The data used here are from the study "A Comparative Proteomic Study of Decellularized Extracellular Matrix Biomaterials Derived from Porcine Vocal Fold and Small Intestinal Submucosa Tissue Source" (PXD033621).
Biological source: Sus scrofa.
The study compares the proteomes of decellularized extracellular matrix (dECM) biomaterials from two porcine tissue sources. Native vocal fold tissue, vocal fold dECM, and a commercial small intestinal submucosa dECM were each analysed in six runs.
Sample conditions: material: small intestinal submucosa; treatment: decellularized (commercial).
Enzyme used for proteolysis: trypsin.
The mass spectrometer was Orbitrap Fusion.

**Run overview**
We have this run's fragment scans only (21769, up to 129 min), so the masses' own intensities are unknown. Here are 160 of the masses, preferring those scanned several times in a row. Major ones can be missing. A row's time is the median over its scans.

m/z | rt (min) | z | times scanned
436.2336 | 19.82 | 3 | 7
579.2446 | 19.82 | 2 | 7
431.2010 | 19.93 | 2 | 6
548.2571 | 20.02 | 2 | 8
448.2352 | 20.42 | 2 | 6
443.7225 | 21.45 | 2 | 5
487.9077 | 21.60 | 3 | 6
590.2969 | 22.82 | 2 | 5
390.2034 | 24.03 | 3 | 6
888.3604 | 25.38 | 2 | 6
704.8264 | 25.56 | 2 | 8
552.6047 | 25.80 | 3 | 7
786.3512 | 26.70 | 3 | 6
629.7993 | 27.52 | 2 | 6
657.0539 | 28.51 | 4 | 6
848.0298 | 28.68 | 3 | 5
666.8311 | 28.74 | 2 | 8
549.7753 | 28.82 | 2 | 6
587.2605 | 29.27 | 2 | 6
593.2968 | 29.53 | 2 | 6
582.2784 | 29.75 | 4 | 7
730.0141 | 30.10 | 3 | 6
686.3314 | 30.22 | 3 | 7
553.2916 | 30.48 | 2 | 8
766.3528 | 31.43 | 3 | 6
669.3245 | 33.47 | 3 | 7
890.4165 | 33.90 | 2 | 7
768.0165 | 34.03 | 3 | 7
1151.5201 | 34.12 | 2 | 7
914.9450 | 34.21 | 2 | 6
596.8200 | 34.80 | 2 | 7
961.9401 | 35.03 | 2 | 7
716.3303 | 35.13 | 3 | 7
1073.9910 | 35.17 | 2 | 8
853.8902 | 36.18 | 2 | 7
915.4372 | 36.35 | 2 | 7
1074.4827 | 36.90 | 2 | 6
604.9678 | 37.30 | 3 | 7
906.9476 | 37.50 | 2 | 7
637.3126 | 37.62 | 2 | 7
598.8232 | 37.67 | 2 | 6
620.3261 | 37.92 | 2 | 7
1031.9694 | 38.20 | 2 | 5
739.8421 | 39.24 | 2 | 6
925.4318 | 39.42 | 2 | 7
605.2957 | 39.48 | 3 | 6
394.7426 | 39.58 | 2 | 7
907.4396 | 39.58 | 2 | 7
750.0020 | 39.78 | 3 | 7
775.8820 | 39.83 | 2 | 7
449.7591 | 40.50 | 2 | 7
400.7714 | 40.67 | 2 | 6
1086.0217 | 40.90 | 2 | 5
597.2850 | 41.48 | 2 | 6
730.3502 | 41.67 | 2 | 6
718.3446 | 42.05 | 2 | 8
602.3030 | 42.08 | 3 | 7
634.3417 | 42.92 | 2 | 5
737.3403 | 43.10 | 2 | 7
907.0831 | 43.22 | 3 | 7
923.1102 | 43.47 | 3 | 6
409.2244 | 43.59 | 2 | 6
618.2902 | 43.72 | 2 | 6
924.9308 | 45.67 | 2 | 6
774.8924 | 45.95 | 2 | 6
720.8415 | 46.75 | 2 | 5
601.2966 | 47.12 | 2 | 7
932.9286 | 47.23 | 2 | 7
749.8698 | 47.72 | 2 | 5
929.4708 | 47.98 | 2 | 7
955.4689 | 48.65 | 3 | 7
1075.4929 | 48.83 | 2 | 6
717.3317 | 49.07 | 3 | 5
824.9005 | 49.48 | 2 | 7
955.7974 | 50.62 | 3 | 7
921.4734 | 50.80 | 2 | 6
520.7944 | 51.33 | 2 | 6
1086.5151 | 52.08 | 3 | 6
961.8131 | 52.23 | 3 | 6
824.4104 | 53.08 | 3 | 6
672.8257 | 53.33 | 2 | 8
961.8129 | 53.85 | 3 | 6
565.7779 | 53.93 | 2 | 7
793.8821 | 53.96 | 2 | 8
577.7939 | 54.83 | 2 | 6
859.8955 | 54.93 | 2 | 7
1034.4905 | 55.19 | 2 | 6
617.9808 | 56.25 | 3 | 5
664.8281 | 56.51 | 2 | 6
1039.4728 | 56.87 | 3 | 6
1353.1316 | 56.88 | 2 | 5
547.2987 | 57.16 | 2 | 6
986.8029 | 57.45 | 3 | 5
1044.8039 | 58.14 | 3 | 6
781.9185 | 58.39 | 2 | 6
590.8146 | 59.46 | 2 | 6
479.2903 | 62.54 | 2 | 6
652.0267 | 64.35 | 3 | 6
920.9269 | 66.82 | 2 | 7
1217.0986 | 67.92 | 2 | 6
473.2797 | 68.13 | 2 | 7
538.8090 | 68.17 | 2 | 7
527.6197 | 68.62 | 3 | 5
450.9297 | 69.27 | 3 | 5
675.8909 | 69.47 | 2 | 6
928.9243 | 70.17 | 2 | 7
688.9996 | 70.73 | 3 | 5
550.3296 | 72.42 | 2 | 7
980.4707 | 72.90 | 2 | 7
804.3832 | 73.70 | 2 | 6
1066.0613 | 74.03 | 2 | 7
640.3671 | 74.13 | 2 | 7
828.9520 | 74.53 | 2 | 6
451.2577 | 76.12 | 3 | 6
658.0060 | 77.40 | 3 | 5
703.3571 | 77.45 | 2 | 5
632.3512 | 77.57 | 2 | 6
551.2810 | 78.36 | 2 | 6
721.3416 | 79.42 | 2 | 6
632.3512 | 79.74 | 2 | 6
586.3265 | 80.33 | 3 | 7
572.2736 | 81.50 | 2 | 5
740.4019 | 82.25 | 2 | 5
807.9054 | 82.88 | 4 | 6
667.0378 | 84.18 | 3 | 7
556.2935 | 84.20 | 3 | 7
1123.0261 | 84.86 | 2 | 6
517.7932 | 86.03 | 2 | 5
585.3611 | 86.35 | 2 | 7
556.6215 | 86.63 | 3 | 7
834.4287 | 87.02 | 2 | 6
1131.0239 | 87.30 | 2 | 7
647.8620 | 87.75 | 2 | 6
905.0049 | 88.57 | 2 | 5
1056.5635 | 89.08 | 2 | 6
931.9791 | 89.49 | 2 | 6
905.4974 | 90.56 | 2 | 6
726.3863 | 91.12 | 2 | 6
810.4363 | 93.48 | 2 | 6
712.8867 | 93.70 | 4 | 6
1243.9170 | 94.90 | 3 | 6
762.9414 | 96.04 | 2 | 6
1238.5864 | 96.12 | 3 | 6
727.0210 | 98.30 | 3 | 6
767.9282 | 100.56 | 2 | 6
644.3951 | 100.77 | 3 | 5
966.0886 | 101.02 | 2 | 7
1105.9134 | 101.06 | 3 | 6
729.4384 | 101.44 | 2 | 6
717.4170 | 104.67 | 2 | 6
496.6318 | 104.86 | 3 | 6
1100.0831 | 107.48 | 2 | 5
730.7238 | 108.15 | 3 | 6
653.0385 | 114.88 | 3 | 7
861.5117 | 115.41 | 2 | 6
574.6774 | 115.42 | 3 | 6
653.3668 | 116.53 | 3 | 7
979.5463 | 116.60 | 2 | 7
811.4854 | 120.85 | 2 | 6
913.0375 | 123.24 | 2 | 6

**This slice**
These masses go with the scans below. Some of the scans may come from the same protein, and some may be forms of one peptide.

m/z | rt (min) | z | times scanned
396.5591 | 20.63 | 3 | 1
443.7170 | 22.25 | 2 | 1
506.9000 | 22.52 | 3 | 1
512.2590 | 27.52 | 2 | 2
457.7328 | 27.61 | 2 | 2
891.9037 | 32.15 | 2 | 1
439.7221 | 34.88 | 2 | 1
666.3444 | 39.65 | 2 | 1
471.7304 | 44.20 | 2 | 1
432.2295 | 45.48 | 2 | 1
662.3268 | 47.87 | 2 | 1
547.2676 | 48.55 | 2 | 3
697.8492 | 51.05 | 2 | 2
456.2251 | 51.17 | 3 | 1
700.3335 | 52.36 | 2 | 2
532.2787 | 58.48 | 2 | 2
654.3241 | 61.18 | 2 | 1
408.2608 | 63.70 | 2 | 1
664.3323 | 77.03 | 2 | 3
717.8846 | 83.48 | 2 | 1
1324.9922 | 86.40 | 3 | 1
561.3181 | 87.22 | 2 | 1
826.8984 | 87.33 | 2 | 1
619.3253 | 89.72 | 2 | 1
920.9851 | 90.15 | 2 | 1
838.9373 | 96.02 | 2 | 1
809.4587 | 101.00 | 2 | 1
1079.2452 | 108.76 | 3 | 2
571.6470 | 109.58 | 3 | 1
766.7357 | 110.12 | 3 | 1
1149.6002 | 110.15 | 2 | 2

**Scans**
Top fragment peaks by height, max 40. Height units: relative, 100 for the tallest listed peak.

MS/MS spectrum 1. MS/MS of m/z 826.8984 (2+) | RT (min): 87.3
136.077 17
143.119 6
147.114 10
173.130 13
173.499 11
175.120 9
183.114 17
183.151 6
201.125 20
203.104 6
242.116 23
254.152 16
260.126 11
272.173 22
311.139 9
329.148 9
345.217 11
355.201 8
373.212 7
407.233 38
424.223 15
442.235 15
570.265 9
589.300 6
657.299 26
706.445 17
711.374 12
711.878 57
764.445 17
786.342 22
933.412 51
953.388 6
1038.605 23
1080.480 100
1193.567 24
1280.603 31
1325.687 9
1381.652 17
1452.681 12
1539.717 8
Peak assignments:
| m/z | ion |
|---|---|
| 136.077 | Imm-Y |
| 147.114 | y1 |
| 173.130 | a2 |
| 183.114 | b2-H2O |
| 201.125 | b2 |
| 242.116 | internal SAT-H2O |
| 254.152 | b3-H2O |
| 260.126 | internal SAT |
| 345.217 | a4 |
| 355.201 | b4-H2O |
| 373.212 | b4 |
| 407.233 | y3 |
| 442.235 | b5-H2O |
| 570.265 | y4 |
| 657.299 | y5 |
| 786.342 | y6 |
| 933.412 | y7 |
| 1080.480 | y8 |
| 1193.567 | y9 |
| 1280.603 | y10 |
| 1381.652 | y11 |
| 1452.681 | y12 |
| 1539.717 | y13 |
Peptide call: ISATSIFFESM(+31.99)PYK [0.90]

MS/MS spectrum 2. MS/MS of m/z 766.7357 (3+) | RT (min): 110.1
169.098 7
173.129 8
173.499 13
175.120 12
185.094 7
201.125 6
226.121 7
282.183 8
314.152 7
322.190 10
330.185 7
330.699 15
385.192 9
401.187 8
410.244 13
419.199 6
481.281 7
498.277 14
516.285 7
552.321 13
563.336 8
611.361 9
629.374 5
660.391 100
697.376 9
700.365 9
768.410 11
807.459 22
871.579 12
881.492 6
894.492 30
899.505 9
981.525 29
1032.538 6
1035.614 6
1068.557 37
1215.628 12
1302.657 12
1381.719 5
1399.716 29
Peak assignments:
| m/z | ion |
|---|---|
| 169.098 | internal PA |
| 173.129 | a2 |
| 175.120 | y1 |
| 185.094 | internal PS |
| 201.125 | b2 |
| 226.121 | internal PQ |
| 282.183 | internal PAI |
| 322.190 | y2 |
| 330.185 | b3-H2O |
| 330.699 | y5++ |
| 410.244 | internal PAIQ |
| 419.199 | internal PSFS |
| 481.281 | internal PAIQA |
| 498.277 | b5-H2O |
| 516.285 | b5 |
| 552.321 | internal PAIQAA |
| 563.336 | y4 |
| 611.361 | b6-H2O |
| 629.374 | b6 |
| 660.391 | y5 |
| 700.365 | y12++ |
| 807.459 | y6 |
| 881.492 | b9-H2O |
| 894.492 | y7 |
| 899.505 | b9 |
| 981.525 | y8 |
| 1068.557 | y9 |
| 1215.628 | y10 |
| 1302.657 | y11 |
| 1399.716 | y12 |
Peptide call: ISFPAIQAAPSFSSSFPQIFR [0.99]

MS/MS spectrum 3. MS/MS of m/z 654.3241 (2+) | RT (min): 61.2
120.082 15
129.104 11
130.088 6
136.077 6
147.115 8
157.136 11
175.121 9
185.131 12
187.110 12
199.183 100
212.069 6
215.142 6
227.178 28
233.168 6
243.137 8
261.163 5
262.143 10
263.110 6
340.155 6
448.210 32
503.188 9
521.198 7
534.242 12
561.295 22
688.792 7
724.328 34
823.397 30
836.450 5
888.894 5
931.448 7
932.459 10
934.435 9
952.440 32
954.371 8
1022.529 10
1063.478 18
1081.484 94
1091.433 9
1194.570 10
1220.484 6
Peak assignments:
| m/z | ion |
|---|---|
| 129.104 | y1-H2O |
| 130.088 | y1-NH3 |
| 147.115 | y1 |
| 199.183 | a2 |
| 215.142 | internal IE-CO |
| 227.178 | b2 |
| 243.137 | internal IE |
| 262.143 | y2 |
| 263.110 | internal VM(+31.99) |
| 448.210 | y4 |
| 521.198 | internal EEVM(+31.99) |
| 561.295 | y5 |
| 724.328 | y6 |
| 823.397 | y7 |
| 934.435 | y8-H2O |
| 952.440 | y8 |
| 1063.478 | y9-H2O |
| 1081.484 | y9 |
| 1194.570 | y10 |
Peptide call: LIEEVM(+31.99)IGEDK [0.90]

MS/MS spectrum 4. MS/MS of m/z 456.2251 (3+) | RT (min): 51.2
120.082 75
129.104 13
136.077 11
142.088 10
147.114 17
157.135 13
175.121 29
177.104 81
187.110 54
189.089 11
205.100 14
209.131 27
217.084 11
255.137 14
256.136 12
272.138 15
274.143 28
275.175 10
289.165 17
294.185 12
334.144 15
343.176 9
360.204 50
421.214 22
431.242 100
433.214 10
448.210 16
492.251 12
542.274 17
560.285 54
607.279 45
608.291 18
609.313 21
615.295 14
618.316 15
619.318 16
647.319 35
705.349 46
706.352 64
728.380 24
Peak assignments:
| m/z | ion |
|---|---|
| 120.082 | Imm-F |
| 175.121 | y1 |
| 189.089 | internal SE-CO |
| 217.084 | internal SE |
| 272.138 | y2-NH3 |
| 274.143 | b2 |
| 289.165 | y2 |
| 334.144 | internal FAD |
| 343.176 | y3-NH3 |
| 360.204 | y3 |
| 421.214 | b3 |
| 431.242 | y4 |
| 492.251 | b4 |
| 542.274 | y5-H2O |
| 560.285 | y5 |
| 607.279 | b5 |
| 647.319 | y6 |
Peptide call: SK(+58.01)FADLSEAANR [0.75]; or other [0.25]

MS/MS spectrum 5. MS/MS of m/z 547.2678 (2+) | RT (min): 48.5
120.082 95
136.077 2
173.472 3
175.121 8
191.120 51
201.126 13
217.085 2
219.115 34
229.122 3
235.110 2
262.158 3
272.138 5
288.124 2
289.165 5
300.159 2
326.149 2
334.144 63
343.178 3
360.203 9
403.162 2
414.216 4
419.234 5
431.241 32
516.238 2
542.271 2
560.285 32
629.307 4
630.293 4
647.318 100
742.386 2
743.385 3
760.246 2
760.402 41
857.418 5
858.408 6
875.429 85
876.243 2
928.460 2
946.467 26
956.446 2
Peak assignments:
| m/z | ion |
|---|---|
| 120.082 | Imm-F |
| 175.121 | y1 |
| 191.120 | a2 |
| 201.126 | internal LS |
| 217.085 | internal SE |
| 219.115 | b2 |
| 229.122 | internal DL |
| 272.138 | y2-NH3 |
| 288.124 | internal SEA |
| 289.165 | y2 |
| 300.159 | internal ADL |
| 334.144 | b3 |
| 343.178 | y3-NH3 |
| 360.203 | y3 |
| 414.216 | y4-NH3 |
| 431.241 | y4 |
| 542.271 | y5-H2O |
| 560.285 | y5 |
| 629.307 | y6-H2O |
| 630.293 | y6-NH3 |
| 647.318 | y6 |
| 742.386 | y7-H2O |
| 760.402 | y7 |
| 857.418 | y8-H2O |
| 858.408 | y8-NH3 |
| 875.429 | y8 |
| 928.460 | y9-H2O |
| 946.467 | y9 |
Peptide call: FADLSEAANR [0.99]

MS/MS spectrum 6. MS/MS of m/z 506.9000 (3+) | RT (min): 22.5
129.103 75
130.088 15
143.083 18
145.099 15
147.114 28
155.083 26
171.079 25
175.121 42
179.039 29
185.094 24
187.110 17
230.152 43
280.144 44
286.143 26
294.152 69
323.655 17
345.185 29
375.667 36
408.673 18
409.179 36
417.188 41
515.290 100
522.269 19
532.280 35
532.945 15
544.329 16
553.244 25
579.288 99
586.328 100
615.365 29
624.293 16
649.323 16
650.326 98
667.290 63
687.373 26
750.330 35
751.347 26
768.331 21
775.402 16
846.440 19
Peak assignments:
| m/z | ion |
|---|---|
| 129.103 | y1-H2O |
| 130.088 | y1-NH3 |
| 143.083 | b2 |
| 147.114 | y1 |
| 230.152 | y2-CH4SO |
| 280.144 | b3 |
| 286.143 | internal GLD |
| 294.152 | y2 |
| 375.667 | b8-H2O++ |
| 409.179 | y3 |
| 515.290 | y5-CH4SO |
| 522.269 | y4 |
| 553.244 | b6 |
| 579.288 | y5 |
| 586.328 | y6-CH4SO |
| 650.326 | y6 |
| 667.290 | b7 |
| 687.373 | y7-CH4SO |
| 750.330 | b8-H2O |
| 768.331 | b8 |
Peptide call: AAHSEGNTTAGLDM(+15.99)K [0.99]

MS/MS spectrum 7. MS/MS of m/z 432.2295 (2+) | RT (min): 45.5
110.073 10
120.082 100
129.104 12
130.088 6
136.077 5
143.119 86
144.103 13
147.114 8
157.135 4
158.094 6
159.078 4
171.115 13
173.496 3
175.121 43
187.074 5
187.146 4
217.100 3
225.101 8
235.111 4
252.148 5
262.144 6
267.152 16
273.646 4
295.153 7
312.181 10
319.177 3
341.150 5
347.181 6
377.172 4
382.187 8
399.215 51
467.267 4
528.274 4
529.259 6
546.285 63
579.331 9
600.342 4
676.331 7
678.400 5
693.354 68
Peak assignments:
| m/z | ion |
|---|---|
| 110.073 | Imm-H |
| 120.082 | Imm-F |
| 143.119 | a2 |
| 158.094 | y1-NH3 |
| 171.115 | b2 |
| 175.121 | y1 |
| 217.100 | internal FS-H2O |
| 225.101 | internal SH |
| 235.111 | internal FS |
| 273.646 | y4++ |
| 295.153 | y2-NH3 |
| 312.181 | y2 |
| 347.181 | y5++ |
| 382.187 | y3-NH3 |
| 399.215 | y3 |
| 528.274 | y4-H2O |
| 529.259 | y4-NH3 |
| 546.285 | y4 |
| 676.331 | y5-NH3 |
| 693.354 | y5 |
Peptide call: GIFFSHR [0.90]

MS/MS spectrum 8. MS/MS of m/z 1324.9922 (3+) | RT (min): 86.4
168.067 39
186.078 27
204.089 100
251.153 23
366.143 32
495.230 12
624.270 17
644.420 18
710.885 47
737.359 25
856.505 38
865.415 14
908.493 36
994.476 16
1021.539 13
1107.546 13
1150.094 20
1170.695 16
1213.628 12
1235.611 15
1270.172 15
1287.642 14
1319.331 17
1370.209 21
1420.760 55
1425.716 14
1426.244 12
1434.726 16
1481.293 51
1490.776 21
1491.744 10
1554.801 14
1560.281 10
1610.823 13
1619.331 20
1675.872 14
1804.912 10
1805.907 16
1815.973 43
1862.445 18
Peak assignments:
| m/z | ion |
|---|---|
| 251.153 | b2 |
| 495.230 | b4 |
| 624.270 | b5 |
| 644.420 | y6 |
| 737.359 | b6 |
| 856.505 | y8 |
| 865.415 | b7 |
| 994.476 | b8 |
| 1107.546 | b9 |
| 1170.695 | y11 |
| 1213.628 | y21++ |
| 1235.611 | b10 |
| 1270.172 | y22++ |
| 1319.331 | prec-NH3+++ |
| 1434.726 | b12 |
| 1481.293 | y26-H2O++ |
| 1554.801 | y27++ |
| 1675.872 | b14 |
| 1804.912 | y16 |
| 1805.907 | y16 M+1 |
Peptide call: LHDEEIQELQAQIQEQHVQIDM(+31.99)DVSKPDLTAALR [0.40]; or other [0.60]

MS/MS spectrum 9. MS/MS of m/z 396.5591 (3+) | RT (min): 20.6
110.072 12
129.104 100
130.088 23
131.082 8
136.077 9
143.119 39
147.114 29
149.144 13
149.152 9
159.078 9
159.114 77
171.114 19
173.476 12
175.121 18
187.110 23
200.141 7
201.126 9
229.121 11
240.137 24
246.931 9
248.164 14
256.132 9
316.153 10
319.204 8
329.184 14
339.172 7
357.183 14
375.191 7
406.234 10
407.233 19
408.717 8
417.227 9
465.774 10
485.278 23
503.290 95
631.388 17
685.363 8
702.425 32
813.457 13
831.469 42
Peak assignments:
| m/z | ion |
|---|---|
| 129.104 | y1-H2O |
| 130.088 | y1-NH3 |
| 131.082 | internal AS-CO |
| 143.119 | a2 |
| 147.114 | y1 |
| 159.078 | internal AS |
| 159.114 | internal SV-CO |
| 171.114 | b2 |
| 187.110 | internal SV |
| 200.141 | internal AK |
| 201.126 | internal VE-CO |
| 229.121 | internal VE |
| 240.137 | b3-H2O |
| 248.164 | y2 |
| 256.132 | internal PSA |
| 316.153 | internal SVE |
| 319.204 | y3 |
| 329.184 | internal EAK |
| 357.183 | internal PSAT |
| 406.234 | y4 |
| 407.233 | y8-H2O++ |
| 465.774 | y9++ |
| 485.278 | y5-H2O |
| 503.290 | y5 |
| 631.388 | y6 |
| 702.425 | y7 |
| 813.457 | y8-H2O |
| 831.469 | y8 |
Peptide call: VASVEAKPSATK [0.99]

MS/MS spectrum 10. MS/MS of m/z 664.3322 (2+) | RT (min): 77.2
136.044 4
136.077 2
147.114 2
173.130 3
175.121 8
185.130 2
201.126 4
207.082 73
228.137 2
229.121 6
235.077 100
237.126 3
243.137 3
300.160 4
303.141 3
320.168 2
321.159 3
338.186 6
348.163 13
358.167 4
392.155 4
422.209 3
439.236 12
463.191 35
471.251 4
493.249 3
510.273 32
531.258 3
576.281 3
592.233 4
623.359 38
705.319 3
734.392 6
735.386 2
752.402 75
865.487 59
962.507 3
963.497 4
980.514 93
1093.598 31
Peak assignments:
| m/z | ion |
|---|---|
| 136.044 | a1 |
| 136.077 | Imm-Y |
| 175.121 | y1 |
| 185.130 | internal AL |
| 201.126 | internal LD-CO |
| 207.082 | a2 |
| 229.121 | internal LD |
| 235.077 | b2 |
| 243.137 | internal IE |
| 300.160 | internal ALD |
| 320.168 | a3 |
| 321.159 | y2-NH3 |
| 338.186 | y2 |
| 348.163 | b3 |
| 358.167 | internal DIE |
| 422.209 | y3-NH3 |
| 439.236 | y3 |
| 463.191 | b4 |
| 471.251 | internal LDIE |
| 493.249 | y4-NH3 |
| 510.273 | y4 |
| 576.281 | b5 |
| 623.359 | y5 |
| 705.319 | b6 |
| 734.392 | y6-H2O |
| 752.402 | y6 |
| 865.487 | y7 |
| 962.507 | y8-H2O |
| 963.497 | y8-NH3 |
| 980.514 | y8 |
| 1093.598 | y9 |
Peptide call: M(+31.99)ALDIEIATYR [0.85]; or other [0.15]

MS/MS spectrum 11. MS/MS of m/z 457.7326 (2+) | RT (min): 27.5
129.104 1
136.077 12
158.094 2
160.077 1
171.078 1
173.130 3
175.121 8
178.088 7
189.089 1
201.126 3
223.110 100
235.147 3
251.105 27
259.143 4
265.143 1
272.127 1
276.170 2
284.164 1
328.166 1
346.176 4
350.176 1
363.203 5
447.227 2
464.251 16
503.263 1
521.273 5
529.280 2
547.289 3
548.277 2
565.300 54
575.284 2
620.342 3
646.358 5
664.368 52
Peak assignments:
| m/z | ion |
|---|---|
| 136.077 | Imm-Y |
| 158.094 | y1-NH3 |
| 171.078 | internal TS-H2O |
| 173.130 | internal VT-CO |
| 175.121 | y1 |
| 189.089 | internal TS |
| 201.126 | internal VT |
| 223.110 | a2 |
| 251.105 | b2 |
| 259.143 | y2-NH3 |
| 276.170 | y2 |
| 346.176 | y3-NH3 |
| 350.176 | b3 |
| 363.203 | y3 |
| 447.227 | y4-NH3 |
| 464.251 | y4 |
| 547.289 | y5-H2O |
| 548.277 | y5-NH3 |
| 565.300 | y5 |
| 646.358 | y6-H2O |
| 664.368 | y6 |
Peptide call: SYVTTSTR [0.99]

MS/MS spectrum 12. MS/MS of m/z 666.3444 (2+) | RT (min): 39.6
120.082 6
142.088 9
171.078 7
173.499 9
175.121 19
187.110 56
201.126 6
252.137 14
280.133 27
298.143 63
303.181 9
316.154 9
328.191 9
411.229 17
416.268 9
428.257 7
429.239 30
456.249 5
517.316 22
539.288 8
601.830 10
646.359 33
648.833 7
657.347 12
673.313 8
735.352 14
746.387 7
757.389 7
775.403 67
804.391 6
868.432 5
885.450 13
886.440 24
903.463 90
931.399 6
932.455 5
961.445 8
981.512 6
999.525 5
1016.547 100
Peak assignments:
| m/z | ion |
|---|---|
| 175.121 | y1 |
| 298.143 | b2-H2O |
| 303.181 | y2 |
| 316.154 | b2 |
| 411.229 | b3-H2O |
| 416.268 | y3 |
| 428.257 | internal K(+58.01)LQ |
| 429.239 | b3 |
| 517.316 | y4 |
| 539.288 | b4-H2O |
| 601.830 | y9++ |
| 646.359 | y5 |
| 657.347 | prec-H2O++ |
| 757.389 | y6-H2O |
| 775.403 | y6 |
| 885.450 | y7-H2O |
| 886.440 | y7-NH3 |
| 903.463 | y7 |
| 999.525 | y8-NH3 |
| 1016.547 | y8 |
Peptide call: EK(+58.01)LQEETLQR [0.75]; or other [0.25]

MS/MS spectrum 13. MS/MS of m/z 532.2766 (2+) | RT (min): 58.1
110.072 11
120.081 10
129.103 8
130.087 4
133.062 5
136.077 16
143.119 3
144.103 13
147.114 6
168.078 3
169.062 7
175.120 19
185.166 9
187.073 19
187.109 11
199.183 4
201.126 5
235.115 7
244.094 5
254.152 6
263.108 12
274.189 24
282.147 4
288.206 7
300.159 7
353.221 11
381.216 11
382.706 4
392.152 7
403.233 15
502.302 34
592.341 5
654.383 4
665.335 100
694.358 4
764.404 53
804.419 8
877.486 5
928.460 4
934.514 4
Peak assignments:
| m/z | ion |
|---|---|
| 169.062 | b2-H2O |
| 175.120 | y1 |
| 187.073 | b2 |
| 235.115 | internal VM(+31.99)-CO |
| 263.108 | internal VM(+31.99) |
| 274.189 | y2 |
| 282.147 | b3-H2O |
| 300.159 | b3 |
| 381.216 | b4-H2O |
| 382.706 | y6++ |
| 392.152 | internal M(+31.99)VE |
| 403.233 | y3 |
| 502.302 | y4 |
| 665.335 | y5 |
| 764.404 | y6 |
| 877.486 | y7 |
| 934.514 | y8 |
Peptide call: EGLVM(+31.99)VEVR [0.90]

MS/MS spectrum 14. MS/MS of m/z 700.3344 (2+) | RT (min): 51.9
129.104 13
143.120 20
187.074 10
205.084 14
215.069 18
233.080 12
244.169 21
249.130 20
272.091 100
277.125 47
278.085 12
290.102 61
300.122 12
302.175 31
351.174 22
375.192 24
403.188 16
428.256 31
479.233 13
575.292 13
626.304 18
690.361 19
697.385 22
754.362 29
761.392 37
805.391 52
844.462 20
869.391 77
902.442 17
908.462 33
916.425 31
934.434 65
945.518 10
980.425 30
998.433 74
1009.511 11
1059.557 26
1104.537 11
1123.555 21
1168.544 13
Peak assignments:
| m/z | ion |
|---|---|
| 129.104 | y1-H2O |
| 244.169 | y2 |
| 249.130 | a2 |
| 277.125 | b2 |
| 428.256 | y4 |
| 575.292 | y5 |
| 761.392 | y7 |
| 844.462 | y8-CH4SO |
| 908.462 | y8 |
| 945.518 | y9-CH4SO |
| 1009.511 | y9 |
| 1059.557 | y10-CH4SO |
| 1123.555 | y10 |
Peptide call: IM(+31.99)NTFSVM(+15.99)PSPK [0.85]; or other [0.15]

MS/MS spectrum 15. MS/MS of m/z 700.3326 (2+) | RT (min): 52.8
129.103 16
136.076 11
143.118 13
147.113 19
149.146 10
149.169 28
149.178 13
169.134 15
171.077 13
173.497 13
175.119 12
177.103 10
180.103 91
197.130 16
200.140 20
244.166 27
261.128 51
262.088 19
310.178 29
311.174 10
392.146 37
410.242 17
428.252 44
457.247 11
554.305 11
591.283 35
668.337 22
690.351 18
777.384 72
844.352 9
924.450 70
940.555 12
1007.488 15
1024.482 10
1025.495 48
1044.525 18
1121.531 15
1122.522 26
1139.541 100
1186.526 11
Peak assignments:
| m/z | ion |
|---|---|
| 129.103 | y1-H2O |
| 147.113 | y1 |
| 197.130 | b2-CH4SO |
| 244.166 | y2 |
| 261.128 | b2 |
| 262.088 | internal M(+15.99)N |
| 311.174 | b3-CH4SO |
| 410.242 | y4-H2O |
| 428.252 | y4 |
| 591.283 | y5 |
| 668.337 | prec-CH4SO++ |
| 690.351 | y6 |
| 777.384 | y7 |
| 924.450 | y8 |
| 1007.488 | y9-H2O |
| 1025.495 | y9 |
| 1121.531 | y10-H2O |
| 1122.522 | y10-NH3 |
| 1139.541 | y10 |
Peptide call: IM(+15.99)NTFSVM(+31.99)PSPK [0.90]

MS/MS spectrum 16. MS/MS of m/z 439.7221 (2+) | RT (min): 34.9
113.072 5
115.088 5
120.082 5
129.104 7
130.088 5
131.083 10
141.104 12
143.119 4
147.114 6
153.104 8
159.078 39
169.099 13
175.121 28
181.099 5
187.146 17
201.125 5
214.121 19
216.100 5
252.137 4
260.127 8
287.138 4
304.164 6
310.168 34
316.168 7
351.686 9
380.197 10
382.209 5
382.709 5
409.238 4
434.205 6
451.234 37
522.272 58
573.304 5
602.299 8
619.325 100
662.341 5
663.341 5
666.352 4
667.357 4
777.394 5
Peak assignments:
| m/z | ion |
|---|---|
| 120.082 | Imm-F |
| 131.083 | a2 |
| 141.104 | internal PA-CO |
| 159.078 | b2 |
| 169.099 | internal PA |
| 175.121 | y1 |
| 260.127 | b3 |
| 287.138 | y2-NH3 |
| 304.164 | y2 |
| 310.168 | y5++ |
| 316.168 | internal PAF |
| 351.686 | y6-H2O++ |
| 380.197 | y7-H2O++ |
| 434.205 | y3-NH3 |
| 451.234 | y3 |
| 522.272 | y4 |
| 602.299 | y5-NH3 |
| 619.325 | y5 |
| 777.394 | y7 |
Peptide call: TGTPAFER [0.99]

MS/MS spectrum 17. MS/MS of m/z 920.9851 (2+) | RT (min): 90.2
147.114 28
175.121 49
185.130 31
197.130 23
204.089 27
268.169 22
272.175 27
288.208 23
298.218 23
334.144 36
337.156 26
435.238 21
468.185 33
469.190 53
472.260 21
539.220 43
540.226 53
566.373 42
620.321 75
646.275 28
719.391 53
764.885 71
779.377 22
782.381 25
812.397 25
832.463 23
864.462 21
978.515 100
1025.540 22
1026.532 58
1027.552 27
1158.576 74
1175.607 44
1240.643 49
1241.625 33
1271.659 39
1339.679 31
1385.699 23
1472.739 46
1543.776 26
Peak assignments:
| m/z | ion |
|---|---|
| 175.121 | y1 |
| 185.130 | b2 |
| 272.175 | y2 |
| 298.218 | b3 |
| 435.238 | y3 |
| 620.321 | y5 |
| 719.391 | y6 |
| 832.463 | y7 |
| 978.515 | y8-NH3 |
| 1158.576 | y9 |
| 1271.659 | y10 |
| 1385.699 | y11 |
| 1472.739 | y12 |
| 1543.776 | y13 |
Peptide call: AIIASNIM(+31.99)YIVGQYPR [0.85]; or other [0.15]

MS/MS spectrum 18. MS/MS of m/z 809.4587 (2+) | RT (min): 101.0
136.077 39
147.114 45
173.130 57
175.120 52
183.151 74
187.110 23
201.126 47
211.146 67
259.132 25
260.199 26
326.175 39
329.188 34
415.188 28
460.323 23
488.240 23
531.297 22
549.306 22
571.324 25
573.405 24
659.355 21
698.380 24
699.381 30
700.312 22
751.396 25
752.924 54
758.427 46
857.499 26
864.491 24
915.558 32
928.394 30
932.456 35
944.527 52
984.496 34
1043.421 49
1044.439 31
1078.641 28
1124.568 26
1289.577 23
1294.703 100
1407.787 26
Peak assignments:
| m/z | ion |
|---|---|
| 136.077 | Imm-Y |
| 147.114 | y1 |
| 183.151 | a2 |
| 211.146 | b2 |
| 260.199 | y2 |
| 326.175 | internal PID |
| 460.323 | y4 |
| 531.297 | y9-NH3++ |
| 573.405 | y5 |
| 752.924 | y13++ |
| 915.558 | y8 |
| 1294.703 | y11 |
| 1407.787 | y12 |
Peptide call: IPIDTYNN(+0.98)ILTVLK [0.55]; or IPIDTYN(+0.98)NILTVLK [0.40]
The fragments leave the site open.

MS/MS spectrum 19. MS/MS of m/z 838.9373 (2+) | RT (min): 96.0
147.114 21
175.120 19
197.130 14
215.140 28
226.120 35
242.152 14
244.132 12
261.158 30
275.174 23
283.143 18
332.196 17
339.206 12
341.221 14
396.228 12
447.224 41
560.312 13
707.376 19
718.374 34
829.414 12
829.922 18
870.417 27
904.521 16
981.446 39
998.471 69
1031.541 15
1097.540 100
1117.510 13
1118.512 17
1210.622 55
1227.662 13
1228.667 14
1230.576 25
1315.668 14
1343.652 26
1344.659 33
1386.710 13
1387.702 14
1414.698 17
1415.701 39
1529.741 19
Peak assignments:
| m/z | ion |
|---|---|
| 147.114 | y1 |
| 226.120 | internal PQ |
| 242.152 | b3 |
| 275.174 | y3 |
| 283.143 | internal GPQ |
| 339.206 | b4 |
| 341.221 | internal QLV |
| 396.228 | internal GPQL |
| 447.224 | y5 |
| 560.312 | y6 |
| 707.376 | y7 |
| 718.374 | y13++ |
| 870.417 | y8 |
| 981.446 | y9-NH3 |
| 998.471 | y9 |
| 1097.540 | y10 |
| 1210.622 | y11 |
Peptide call: LAGPQLVQM(+31.99)FIGDGAK [0.90]

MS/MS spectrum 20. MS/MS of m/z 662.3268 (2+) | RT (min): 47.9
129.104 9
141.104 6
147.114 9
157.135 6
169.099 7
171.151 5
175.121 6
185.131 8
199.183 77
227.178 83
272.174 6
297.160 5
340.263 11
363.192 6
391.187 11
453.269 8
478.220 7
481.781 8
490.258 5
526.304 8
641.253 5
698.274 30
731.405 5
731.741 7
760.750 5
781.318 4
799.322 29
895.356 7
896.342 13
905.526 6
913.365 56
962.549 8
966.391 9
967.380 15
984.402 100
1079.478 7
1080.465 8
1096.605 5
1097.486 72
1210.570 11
Peak assignments:
| m/z | ion |
|---|---|
| 129.104 | y1-H2O |
| 147.114 | y1 |
| 157.135 | internal IA-CO |
| 185.131 | internal IA |
| 199.183 | a2 |
| 227.178 | b2 |
| 340.263 | b3 |
| 363.192 | y3 |
| 478.220 | y4 |
| 641.253 | y5 |
| 698.274 | y6 |
| 781.318 | y7-H2O |
| 799.322 | y7 |
| 895.356 | y8-H2O |
| 896.342 | y8-NH3 |
| 913.365 | y8 |
| 966.391 | y9-H2O |
| 967.380 | y9-NH3 |
| 984.402 | y9 |
| 1079.478 | y10-H2O |
| 1080.465 | y10-NH3 |
| 1097.486 | y10 |
| 1210.570 | y11 |
Peptide call: ILIANTGM(+31.99)DTDK [0.90]

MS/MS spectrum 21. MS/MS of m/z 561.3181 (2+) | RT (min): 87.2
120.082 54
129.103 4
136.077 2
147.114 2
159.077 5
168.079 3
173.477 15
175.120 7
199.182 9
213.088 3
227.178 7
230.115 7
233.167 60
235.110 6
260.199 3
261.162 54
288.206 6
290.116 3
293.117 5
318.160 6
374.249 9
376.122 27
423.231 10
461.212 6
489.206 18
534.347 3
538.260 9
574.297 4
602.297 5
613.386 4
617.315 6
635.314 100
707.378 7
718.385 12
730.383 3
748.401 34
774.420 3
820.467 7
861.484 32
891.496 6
Peak assignments:
| m/z | ion |
|---|---|
| 120.082 | Imm-F |
| 129.103 | y1-H2O |
| 147.114 | y1 |
| 199.182 | internal LI-CO |
| 213.088 | internal PD |
| 227.178 | internal LI |
| 233.167 | a2 |
| 260.199 | y2 |
| 261.162 | b2 |
| 318.160 | y5++ |
| 374.249 | b3 |
| 376.122 | internal PDM(+31.99) |
| 423.231 | y3 |
| 489.206 | internal LPDM(+31.99) |
| 538.260 | y4 |
| 635.314 | y5 |
| 730.383 | y6-H2O |
| 748.401 | y6 |
| 861.484 | y7 |
Peptide call: FLILPDM(+31.99)LK [0.90]

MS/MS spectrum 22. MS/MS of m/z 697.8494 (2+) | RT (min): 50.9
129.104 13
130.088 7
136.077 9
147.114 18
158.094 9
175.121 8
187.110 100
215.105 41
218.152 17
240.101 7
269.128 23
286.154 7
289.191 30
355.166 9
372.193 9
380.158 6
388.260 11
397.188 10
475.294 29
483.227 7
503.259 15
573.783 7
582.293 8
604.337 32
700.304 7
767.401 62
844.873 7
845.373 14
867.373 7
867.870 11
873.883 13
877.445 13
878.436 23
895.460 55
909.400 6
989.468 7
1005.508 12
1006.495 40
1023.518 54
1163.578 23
Peak assignments:
| m/z | ion |
|---|---|
| 129.104 | y1-H2O |
| 130.088 | y1-NH3 |
| 136.077 | Imm-Y |
| 147.114 | y1 |
| 187.110 | a2 |
| 215.105 | b2 |
| 218.152 | y2 |
| 286.154 | internal R(+0.98)Q |
| 289.191 | y3 |
| 355.166 | b3-NH3 |
| 372.193 | b3 |
| 388.260 | y4 |
| 475.294 | y5 |
| 483.227 | b4-NH3 |
| 503.259 | y9-H2O++ |
| 582.293 | y10-NH3++ |
| 604.337 | y6 |
| 767.401 | y7 |
| 877.445 | y8-H2O |
| 878.436 | y8-NH3 |
| 895.460 | y8 |
| 1005.508 | y9-H2O |
| 1006.495 | y9-NH3 |
| 1023.518 | y9 |
| 1163.578 | y10-NH3 |
Peptide call: DVR(+0.98)QQYESVAAK [0.90]

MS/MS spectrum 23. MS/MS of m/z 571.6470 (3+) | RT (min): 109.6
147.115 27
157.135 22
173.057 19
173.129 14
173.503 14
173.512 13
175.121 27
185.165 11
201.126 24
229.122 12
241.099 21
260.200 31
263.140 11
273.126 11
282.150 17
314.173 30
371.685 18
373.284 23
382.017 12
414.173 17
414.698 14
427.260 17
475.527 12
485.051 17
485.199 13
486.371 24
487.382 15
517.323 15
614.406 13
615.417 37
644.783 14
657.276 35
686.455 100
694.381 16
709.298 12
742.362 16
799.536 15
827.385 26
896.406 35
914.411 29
Peak assignments:
| m/z | ion |
|---|---|
| 147.115 | y1 |
| 173.057 | b2 |
| 173.129 | internal SL-CO |
| 201.126 | internal SL |
| 260.200 | y2 |
| 314.173 | internal LAE |
| 373.284 | y3 |
| 427.260 | internal LAEI |
| 486.371 | y4 |
| 615.417 | y5 |
| 657.276 | b6 |
| 686.455 | y6 |
| 799.536 | y7 |
| 827.385 | b8 |
| 896.406 | b9-H2O |
| 914.411 | b9 |
Peptide call: DGALH(+15.99)M(+15.99)IGSLAEILLK [0.70]; or other [0.30]

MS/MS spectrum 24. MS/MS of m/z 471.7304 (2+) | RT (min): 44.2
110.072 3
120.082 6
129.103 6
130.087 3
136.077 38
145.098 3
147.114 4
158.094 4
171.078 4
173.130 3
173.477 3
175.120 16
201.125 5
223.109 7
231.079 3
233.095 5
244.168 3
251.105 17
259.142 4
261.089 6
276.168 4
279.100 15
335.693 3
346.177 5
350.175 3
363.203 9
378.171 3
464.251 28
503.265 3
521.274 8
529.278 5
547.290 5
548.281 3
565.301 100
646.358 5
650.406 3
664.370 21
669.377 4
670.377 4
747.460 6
Compared with scan 11, this peptide measures about 28.00 Da heavier. Recurring here: that scan's y1, y2, y3, y4, y5 and y6. Moved by the same mass: scan 11's b2 to 279.100, b3 to 378.171.
Peak assignments:
| m/z | ion |
|---|---|
| 136.077 | Imm-Y |
| 158.094 | y1-NH3 |
| 173.130 | internal VT-CO |
| 175.120 | y1 |
| 201.125 | internal VT |
| 251.105 | a2 |
| 259.142 | y2-NH3 |
| 261.089 | b2-H2O |
| 276.168 | y2 |
| 279.100 | b2 |
| 346.177 | y3-NH3 |
| 350.175 | a3 |
| 363.203 | y3 |
| 378.171 | b3 |
| 464.251 | y4 |
| 547.290 | y5-H2O |
| 565.301 | y5 |
| 646.358 | y6-H2O |
| 664.370 | y6 |
Peptide call: (+27.99)-SYVTTSTR [0.65]; or S(+27.99)YVTTSTR [0.20]
The fragments leave the site open.

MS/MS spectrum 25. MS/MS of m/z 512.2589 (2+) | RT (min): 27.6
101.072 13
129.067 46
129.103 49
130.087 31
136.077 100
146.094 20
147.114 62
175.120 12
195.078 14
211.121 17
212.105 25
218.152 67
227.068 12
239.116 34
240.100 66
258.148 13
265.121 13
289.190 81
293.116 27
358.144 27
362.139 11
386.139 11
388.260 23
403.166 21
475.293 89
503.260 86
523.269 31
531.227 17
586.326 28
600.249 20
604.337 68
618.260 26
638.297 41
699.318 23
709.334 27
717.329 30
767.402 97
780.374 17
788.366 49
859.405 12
Against scan 22, this peptide measures about 371.18 Da lighter. The peaks in common include scan 22's y1, y2, y3, y4, y5, y6 and y7.
Peak assignments:
| m/z | ion |
|---|---|
| 101.072 | a1 |
| 129.103 | y1-H2O |
| 130.087 | y1-NH3 |
| 136.077 | Imm-Y |
| 147.114 | y1 |
| 218.152 | y2 |
| 239.116 | b2-H2O |
| 240.100 | b2-NH3 |
| 258.148 | internal SVA |
| 265.121 | internal YE-CO |
| 289.190 | y3 |
| 293.116 | internal YE |
| 388.260 | y4 |
| 403.166 | b3-NH3 |
| 475.293 | y5 |
| 503.260 | prec-H2O++ |
| 531.227 | b4-H2O |
| 586.326 | y6-H2O |
| 604.337 | y6 |
| 618.260 | b5-H2O |
| 717.329 | b6-H2O |
| 767.402 | y7 |
| 788.366 | b7-H2O |
| 859.405 | b8-H2O |
Peptide call: QQYESVAAK [0.99]

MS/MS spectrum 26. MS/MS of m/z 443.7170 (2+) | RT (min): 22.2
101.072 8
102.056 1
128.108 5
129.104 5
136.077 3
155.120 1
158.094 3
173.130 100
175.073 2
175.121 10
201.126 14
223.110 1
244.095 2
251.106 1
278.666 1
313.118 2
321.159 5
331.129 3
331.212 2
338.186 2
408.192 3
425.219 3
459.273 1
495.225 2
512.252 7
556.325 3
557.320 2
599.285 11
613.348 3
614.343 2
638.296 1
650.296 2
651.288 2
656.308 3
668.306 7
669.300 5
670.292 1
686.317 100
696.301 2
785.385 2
Peak assignments:
| m/z | ion |
|---|---|
| 136.077 | Imm-Y |
| 158.094 | y1-NH3 |
| 173.130 | a2 |
| 175.073 | internal SS |
| 175.121 | y1 |
| 201.126 | b2 |
| 223.110 | internal SY-CO |
| 251.106 | internal SY |
| 321.159 | y2-NH3 |
| 338.186 | y2 |
| 408.192 | y3-NH3 |
| 425.219 | y3 |
| 495.225 | y4-NH3 |
| 512.252 | y4 |
| 599.285 | y5 |
| 668.306 | y6-H2O |
| 686.317 | y6 |
| 785.385 | y7 |
Peptide call: TVSSSSYR [0.99]
Further peaks fit a co-eluting peptide: GSEGPQGVR (2+, m/z 443.72): b4 331.129, y3 331.212, y4 459.273, y5 556.325, y6 613.348

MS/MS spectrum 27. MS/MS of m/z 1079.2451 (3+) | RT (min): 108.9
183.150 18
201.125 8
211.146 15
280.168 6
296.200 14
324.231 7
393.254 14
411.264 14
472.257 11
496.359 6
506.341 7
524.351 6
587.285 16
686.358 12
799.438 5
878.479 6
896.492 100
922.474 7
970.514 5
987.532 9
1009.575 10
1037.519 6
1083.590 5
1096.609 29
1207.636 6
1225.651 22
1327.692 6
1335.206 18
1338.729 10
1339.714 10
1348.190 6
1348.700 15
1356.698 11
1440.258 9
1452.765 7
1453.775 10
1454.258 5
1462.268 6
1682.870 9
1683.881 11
Peak assignments:
| m/z | ion |
|---|---|
| 183.150 | internal LP-CO |
| 201.125 | b2 |
| 211.146 | internal LP |
| 296.200 | b3-H2O |
| 324.231 | internal LPL |
| 393.254 | b4-H2O |
| 411.264 | b4 |
| 472.257 | y4 |
| 506.341 | b5-H2O |
| 524.351 | b5 |
| 587.285 | y5 |
| 686.358 | y6 |
| 799.438 | y7 |
| 878.479 | y8-H2O |
| 896.492 | y8 |
| 1009.575 | y9 |
| 1096.609 | y10 |
| 1207.636 | y11-H2O |
| 1225.651 | y11 |
| 1338.729 | y12 |
| 1348.190 | y24-NH3++ |
| 1348.700 | y24-NH3++ M+1 |
| 1356.698 | y24++ |
| 1452.765 | y13 |
| 1453.775 | y13 M+1 |
| 1682.870 | y15 |
| 1683.881 | y15 M+1 |
Peptide call: ISLPLPNFSSLNLR(+0.98)ETNLESLPLVDTHSK [0.80]; or ISLPLPNFSSLNLRETN(+0.98)LESLPLVDTHSK [0.05]
The fragments leave the site open.

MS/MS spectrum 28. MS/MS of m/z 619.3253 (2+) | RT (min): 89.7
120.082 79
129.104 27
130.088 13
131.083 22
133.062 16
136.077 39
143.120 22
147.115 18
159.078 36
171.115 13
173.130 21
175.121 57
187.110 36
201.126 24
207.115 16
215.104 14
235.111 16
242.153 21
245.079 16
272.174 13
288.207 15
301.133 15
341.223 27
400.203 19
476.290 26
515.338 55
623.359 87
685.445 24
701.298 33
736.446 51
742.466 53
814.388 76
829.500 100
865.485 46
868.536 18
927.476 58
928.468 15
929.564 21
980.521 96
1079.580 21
Peak assignments:
| m/z | ion |
|---|---|
| 120.082 | Imm-F |
| 131.083 | a2 |
| 159.078 | b2 |
| 175.121 | y1 |
| 288.207 | y2 |
| 476.290 | y4 |
| 623.359 | y5 |
| 736.446 | y6 |
| 865.485 | y7 |
| 980.521 | y8 |
| 1079.580 | y9 |
Peptide call: SAVDELFTSLR [0.99]

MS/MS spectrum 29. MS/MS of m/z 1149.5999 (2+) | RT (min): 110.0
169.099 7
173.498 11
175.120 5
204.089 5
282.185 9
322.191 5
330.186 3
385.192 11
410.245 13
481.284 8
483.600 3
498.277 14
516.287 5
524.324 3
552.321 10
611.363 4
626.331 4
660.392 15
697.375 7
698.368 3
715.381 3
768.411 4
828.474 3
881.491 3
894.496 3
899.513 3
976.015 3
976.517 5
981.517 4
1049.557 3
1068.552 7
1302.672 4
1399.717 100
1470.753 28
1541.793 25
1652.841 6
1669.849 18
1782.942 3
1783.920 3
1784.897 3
The same neutral mass as scan 2, in a different charge state and at about the same time. The peaks in common include that scan's y1, y2, y5, y7, y8, y9, y11 and y12.
Peak assignments:
| m/z | ion |
|---|---|
| 169.099 | internal PA |
| 175.120 | y1 |
| 282.185 | internal PAI |
| 322.191 | y2 |
| 330.186 | b3-H2O |
| 410.245 | internal PAIQ |
| 481.284 | internal PAIQA |
| 498.277 | b5-H2O |
| 516.287 | b5 |
| 552.321 | internal PAIQAA |
| 611.363 | b6-H2O |
| 660.392 | y5 |
| 828.474 | b8 |
| 881.491 | b9-H2O |
| 894.496 | y7 |
| 899.513 | b9 |
| 976.015 | y18++ |
| 976.517 | y18++ M+1 |
| 981.517 | y8 |
| 1049.557 | y19++ |
| 1068.552 | y9 |
| 1302.672 | y11 |
| 1399.717 | y12 |
| 1470.753 | y13 |
| 1541.793 | y14 |
| 1652.841 | y15-NH3 |
| 1669.849 | y15 |
| 1782.942 | y16 |
Peptide call: ISFPAIQAAPSFSSSFPQIFR [0.99]

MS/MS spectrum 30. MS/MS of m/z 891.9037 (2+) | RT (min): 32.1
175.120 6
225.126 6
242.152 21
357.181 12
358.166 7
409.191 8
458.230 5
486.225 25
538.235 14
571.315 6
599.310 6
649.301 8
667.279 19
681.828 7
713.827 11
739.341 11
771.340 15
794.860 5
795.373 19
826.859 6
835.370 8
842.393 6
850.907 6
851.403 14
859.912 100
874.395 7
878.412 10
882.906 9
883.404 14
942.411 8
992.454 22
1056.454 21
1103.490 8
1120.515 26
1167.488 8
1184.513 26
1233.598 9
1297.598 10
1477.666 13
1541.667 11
Peak assignments:
| m/z | ion |
|---|---|
| 175.120 | y1 |
| 225.126 | b2-NH3 |
| 242.152 | b2 |
| 357.181 | b3 |
| 358.166 | internal DEI |
| 409.191 | y3 |
| 458.230 | a4 |
| 486.225 | b4 |
| 538.235 | y4 |
| 571.315 | a5 |
| 599.310 | b5 |
| 649.301 | y10++ |
| 667.279 | y5 |
| 681.828 | y11-CH4SO++ |
| 713.827 | y11++ |
| 739.341 | y12-CH4SO++ |
| 771.340 | y12++ |
| 795.373 | y6 |
| 826.859 | y13-NH3++ |
| 835.370 | y13++ |
| 859.912 | prec-CH4SO++ |
| 878.412 | y7-CH4SO |
| 882.906 | prec-H2O++ |
| 883.404 | prec-NH3++ |
| 942.411 | y7 |
| 992.454 | y8-CH4SO |
| 1056.454 | y8 |
| 1120.515 | y9-CH4SO |
| 1167.488 | y9-NH3 |
| 1184.513 | y9 |
| 1233.598 | y10-CH4SO |
| 1297.598 | y10 |
| 1477.666 | y12-CH4SO |
| 1541.667 | y12 |
Peptide call: LQDEIQNM(+15.99)KEEM(+31.99)AR [0.85]; or other [0.15]

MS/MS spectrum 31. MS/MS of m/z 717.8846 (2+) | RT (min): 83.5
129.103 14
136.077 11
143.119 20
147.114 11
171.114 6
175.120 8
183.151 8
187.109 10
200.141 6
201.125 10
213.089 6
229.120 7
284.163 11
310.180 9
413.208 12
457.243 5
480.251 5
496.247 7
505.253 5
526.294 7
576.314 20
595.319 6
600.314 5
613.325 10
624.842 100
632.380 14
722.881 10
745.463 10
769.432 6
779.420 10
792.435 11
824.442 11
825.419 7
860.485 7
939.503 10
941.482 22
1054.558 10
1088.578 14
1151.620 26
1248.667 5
Peak assignments:
| m/z | ion |
|---|---|
| 129.103 | y1-H2O |
| 136.077 | Imm-Y |
| 143.119 | internal IG-CO |
| 147.114 | y1 |
| 171.114 | internal IG |
| 187.109 | b2 |
| 201.125 | internal DL-CO |
| 229.120 | internal DL |
| 284.163 | b3 |
| 310.180 | y2 |
| 457.243 | y3 |
| 480.251 | internal PPIGD |
| 576.314 | y10++ |
| 624.842 | y11++ |
| 769.432 | y6 |
| 941.482 | y8 |
| 1054.558 | y9 |
| 1151.620 | y10 |
| 1248.667 | y11 |
Peptide call: VSPPIGDLQAFYK [0.99]

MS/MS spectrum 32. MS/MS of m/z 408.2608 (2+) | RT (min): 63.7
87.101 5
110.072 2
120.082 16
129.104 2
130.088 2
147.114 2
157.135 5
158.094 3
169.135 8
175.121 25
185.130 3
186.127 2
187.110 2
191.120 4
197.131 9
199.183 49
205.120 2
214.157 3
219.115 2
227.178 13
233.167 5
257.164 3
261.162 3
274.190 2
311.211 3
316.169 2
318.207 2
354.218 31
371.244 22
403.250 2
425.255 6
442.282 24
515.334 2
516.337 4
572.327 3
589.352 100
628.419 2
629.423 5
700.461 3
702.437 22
Peak assignments:
| m/z | ion |
|---|---|
| 120.082 | Imm-F |
| 158.094 | y1-NH3 |
| 169.135 | internal PV-CO |
| 175.121 | y1 |
| 191.120 | internal FA-CO |
| 197.131 | internal PV |
| 199.183 | a2 |
| 219.115 | internal FA |
| 227.178 | b2 |
| 233.167 | internal LF-CO |
| 257.164 | y2-NH3 |
| 261.162 | internal LF |
| 274.190 | y2 |
| 316.169 | internal FAP |
| 354.218 | y3-NH3 |
| 371.244 | y3 |
| 425.255 | y4-NH3 |
| 442.282 | y4 |
| 572.327 | y5-NH3 |
| 589.352 | y5 |
| 702.437 | y6 |
Peptide call: ILFAPVR [0.99]

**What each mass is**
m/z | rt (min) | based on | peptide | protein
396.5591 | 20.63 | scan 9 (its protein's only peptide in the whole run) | VASVEAKPSATK | Histone H1.1 (A0A480TW51) (rests on one peptide)
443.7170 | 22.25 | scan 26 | TVSSSSYR | VIM
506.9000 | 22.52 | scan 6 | AAHSEGNTTAGLDM(+15.99)K | CCT2
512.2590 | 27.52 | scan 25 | QQYESVAAK | VIM
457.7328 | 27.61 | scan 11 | SYVTTSTR | VIM
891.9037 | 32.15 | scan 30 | LQDEIQNM(+15.99)KEEM(+31.99)AR | VIM
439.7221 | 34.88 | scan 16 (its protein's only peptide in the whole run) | TGTPAFER | ALOX5AP (rests on one peptide)
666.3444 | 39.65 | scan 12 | EK(+58.01)LQEETLQR (uncertain) | VIM, if the peptide is right
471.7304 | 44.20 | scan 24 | (+27.99)-SYVTTSTR (site uncertain) | VIM
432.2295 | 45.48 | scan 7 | GIFFSHR | WARS1
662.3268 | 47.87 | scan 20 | ILIANTGM(+31.99)DTDK | CCT2
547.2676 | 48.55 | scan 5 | FADLSEAANR | VIM
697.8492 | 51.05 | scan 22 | DVR(+0.98)QQYESVAAK | VIM
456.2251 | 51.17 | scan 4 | SK(+58.01)FADLSEAANR (uncertain) | VIM, if the peptide is right
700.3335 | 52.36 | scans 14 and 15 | IM(+15.99)NTFSVM(+31.99)PSPK | a variant or close relative of TUBB
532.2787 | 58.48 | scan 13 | EGLVM(+31.99)VEVR | SND1
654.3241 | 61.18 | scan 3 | LIEEVM(+31.99)IGEDK | CCT2
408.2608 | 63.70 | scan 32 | ILFAPVR | MVP
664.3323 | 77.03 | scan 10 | M(+31.99)ALDIEIATYR | VIM
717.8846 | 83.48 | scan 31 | VSPPIGDLQAFYK | Arginine--tRNA ligase, cytoplasmic (A0A480TM87)
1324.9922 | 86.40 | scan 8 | LHDEEIQELQAQIQEQHVQIDM(+31.99)DVSKPDLTAALR (only a guess) | VIM, if the peptide is right
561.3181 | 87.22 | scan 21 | FLILPDM(+31.99)LK | SNRPD3
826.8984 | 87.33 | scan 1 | ISATSIFFESM(+31.99)PYK | SHMT1
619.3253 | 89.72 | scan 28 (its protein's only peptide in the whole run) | SAVDELFTSLR | SCFD2 (rests on one peptide)
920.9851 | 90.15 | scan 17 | AIIASNIM(+31.99)YIVGQYPR | XPO1
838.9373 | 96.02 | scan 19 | LAGPQLVQM(+31.99)FIGDGAK | PSMC3
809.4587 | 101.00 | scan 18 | IPIDTYNN(+0.98)ILTVLK (site uncertain) | Vacuolar protein sorting-associated protein 35 (A0A480X4F2)
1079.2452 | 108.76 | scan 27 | ISLPLPNFSSLNLR(+0.98)ETNLESLPLVDTHSK (site uncertain) | VIM
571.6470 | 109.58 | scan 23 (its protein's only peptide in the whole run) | DGALH(+15.99)M(+15.99)IGSLAEILLK (uncertain) | IPO7, if the peptide is right (rests on one peptide)
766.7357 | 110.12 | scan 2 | ISFPAIQAAPSFSSSFPQIFR | WARS1
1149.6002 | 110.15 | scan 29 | ISFPAIQAAPSFSSSFPQIFR | WARS1

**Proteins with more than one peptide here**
- Scans 2, 7 and 29: 2 peptides of Tryptophan--tRNA ligase, cytoplasmic (WARS1, A0A4X1TN96). These scans cover residues 140-146 and 283-303 of its 482 residues.
- Scans 3, 6 and 20: 3 peptides of T-complex protein 1 subunit beta (CCT2, A0A8D1SFY2). These scans cover residues 246-257, 357-367 and 476-490 of its 544 residues.
- Scans 5, 10, 11, 22, 24, 25, 26, 27 and 30: 8 peptides of Vimentin (VIM, P02543). These scans cover residues 5-12, 29-36, 271-282, 295-304, 365-378, 391-401 and 411-439 of its 466 residues. Scans 4, 8 and 12 may belong here too.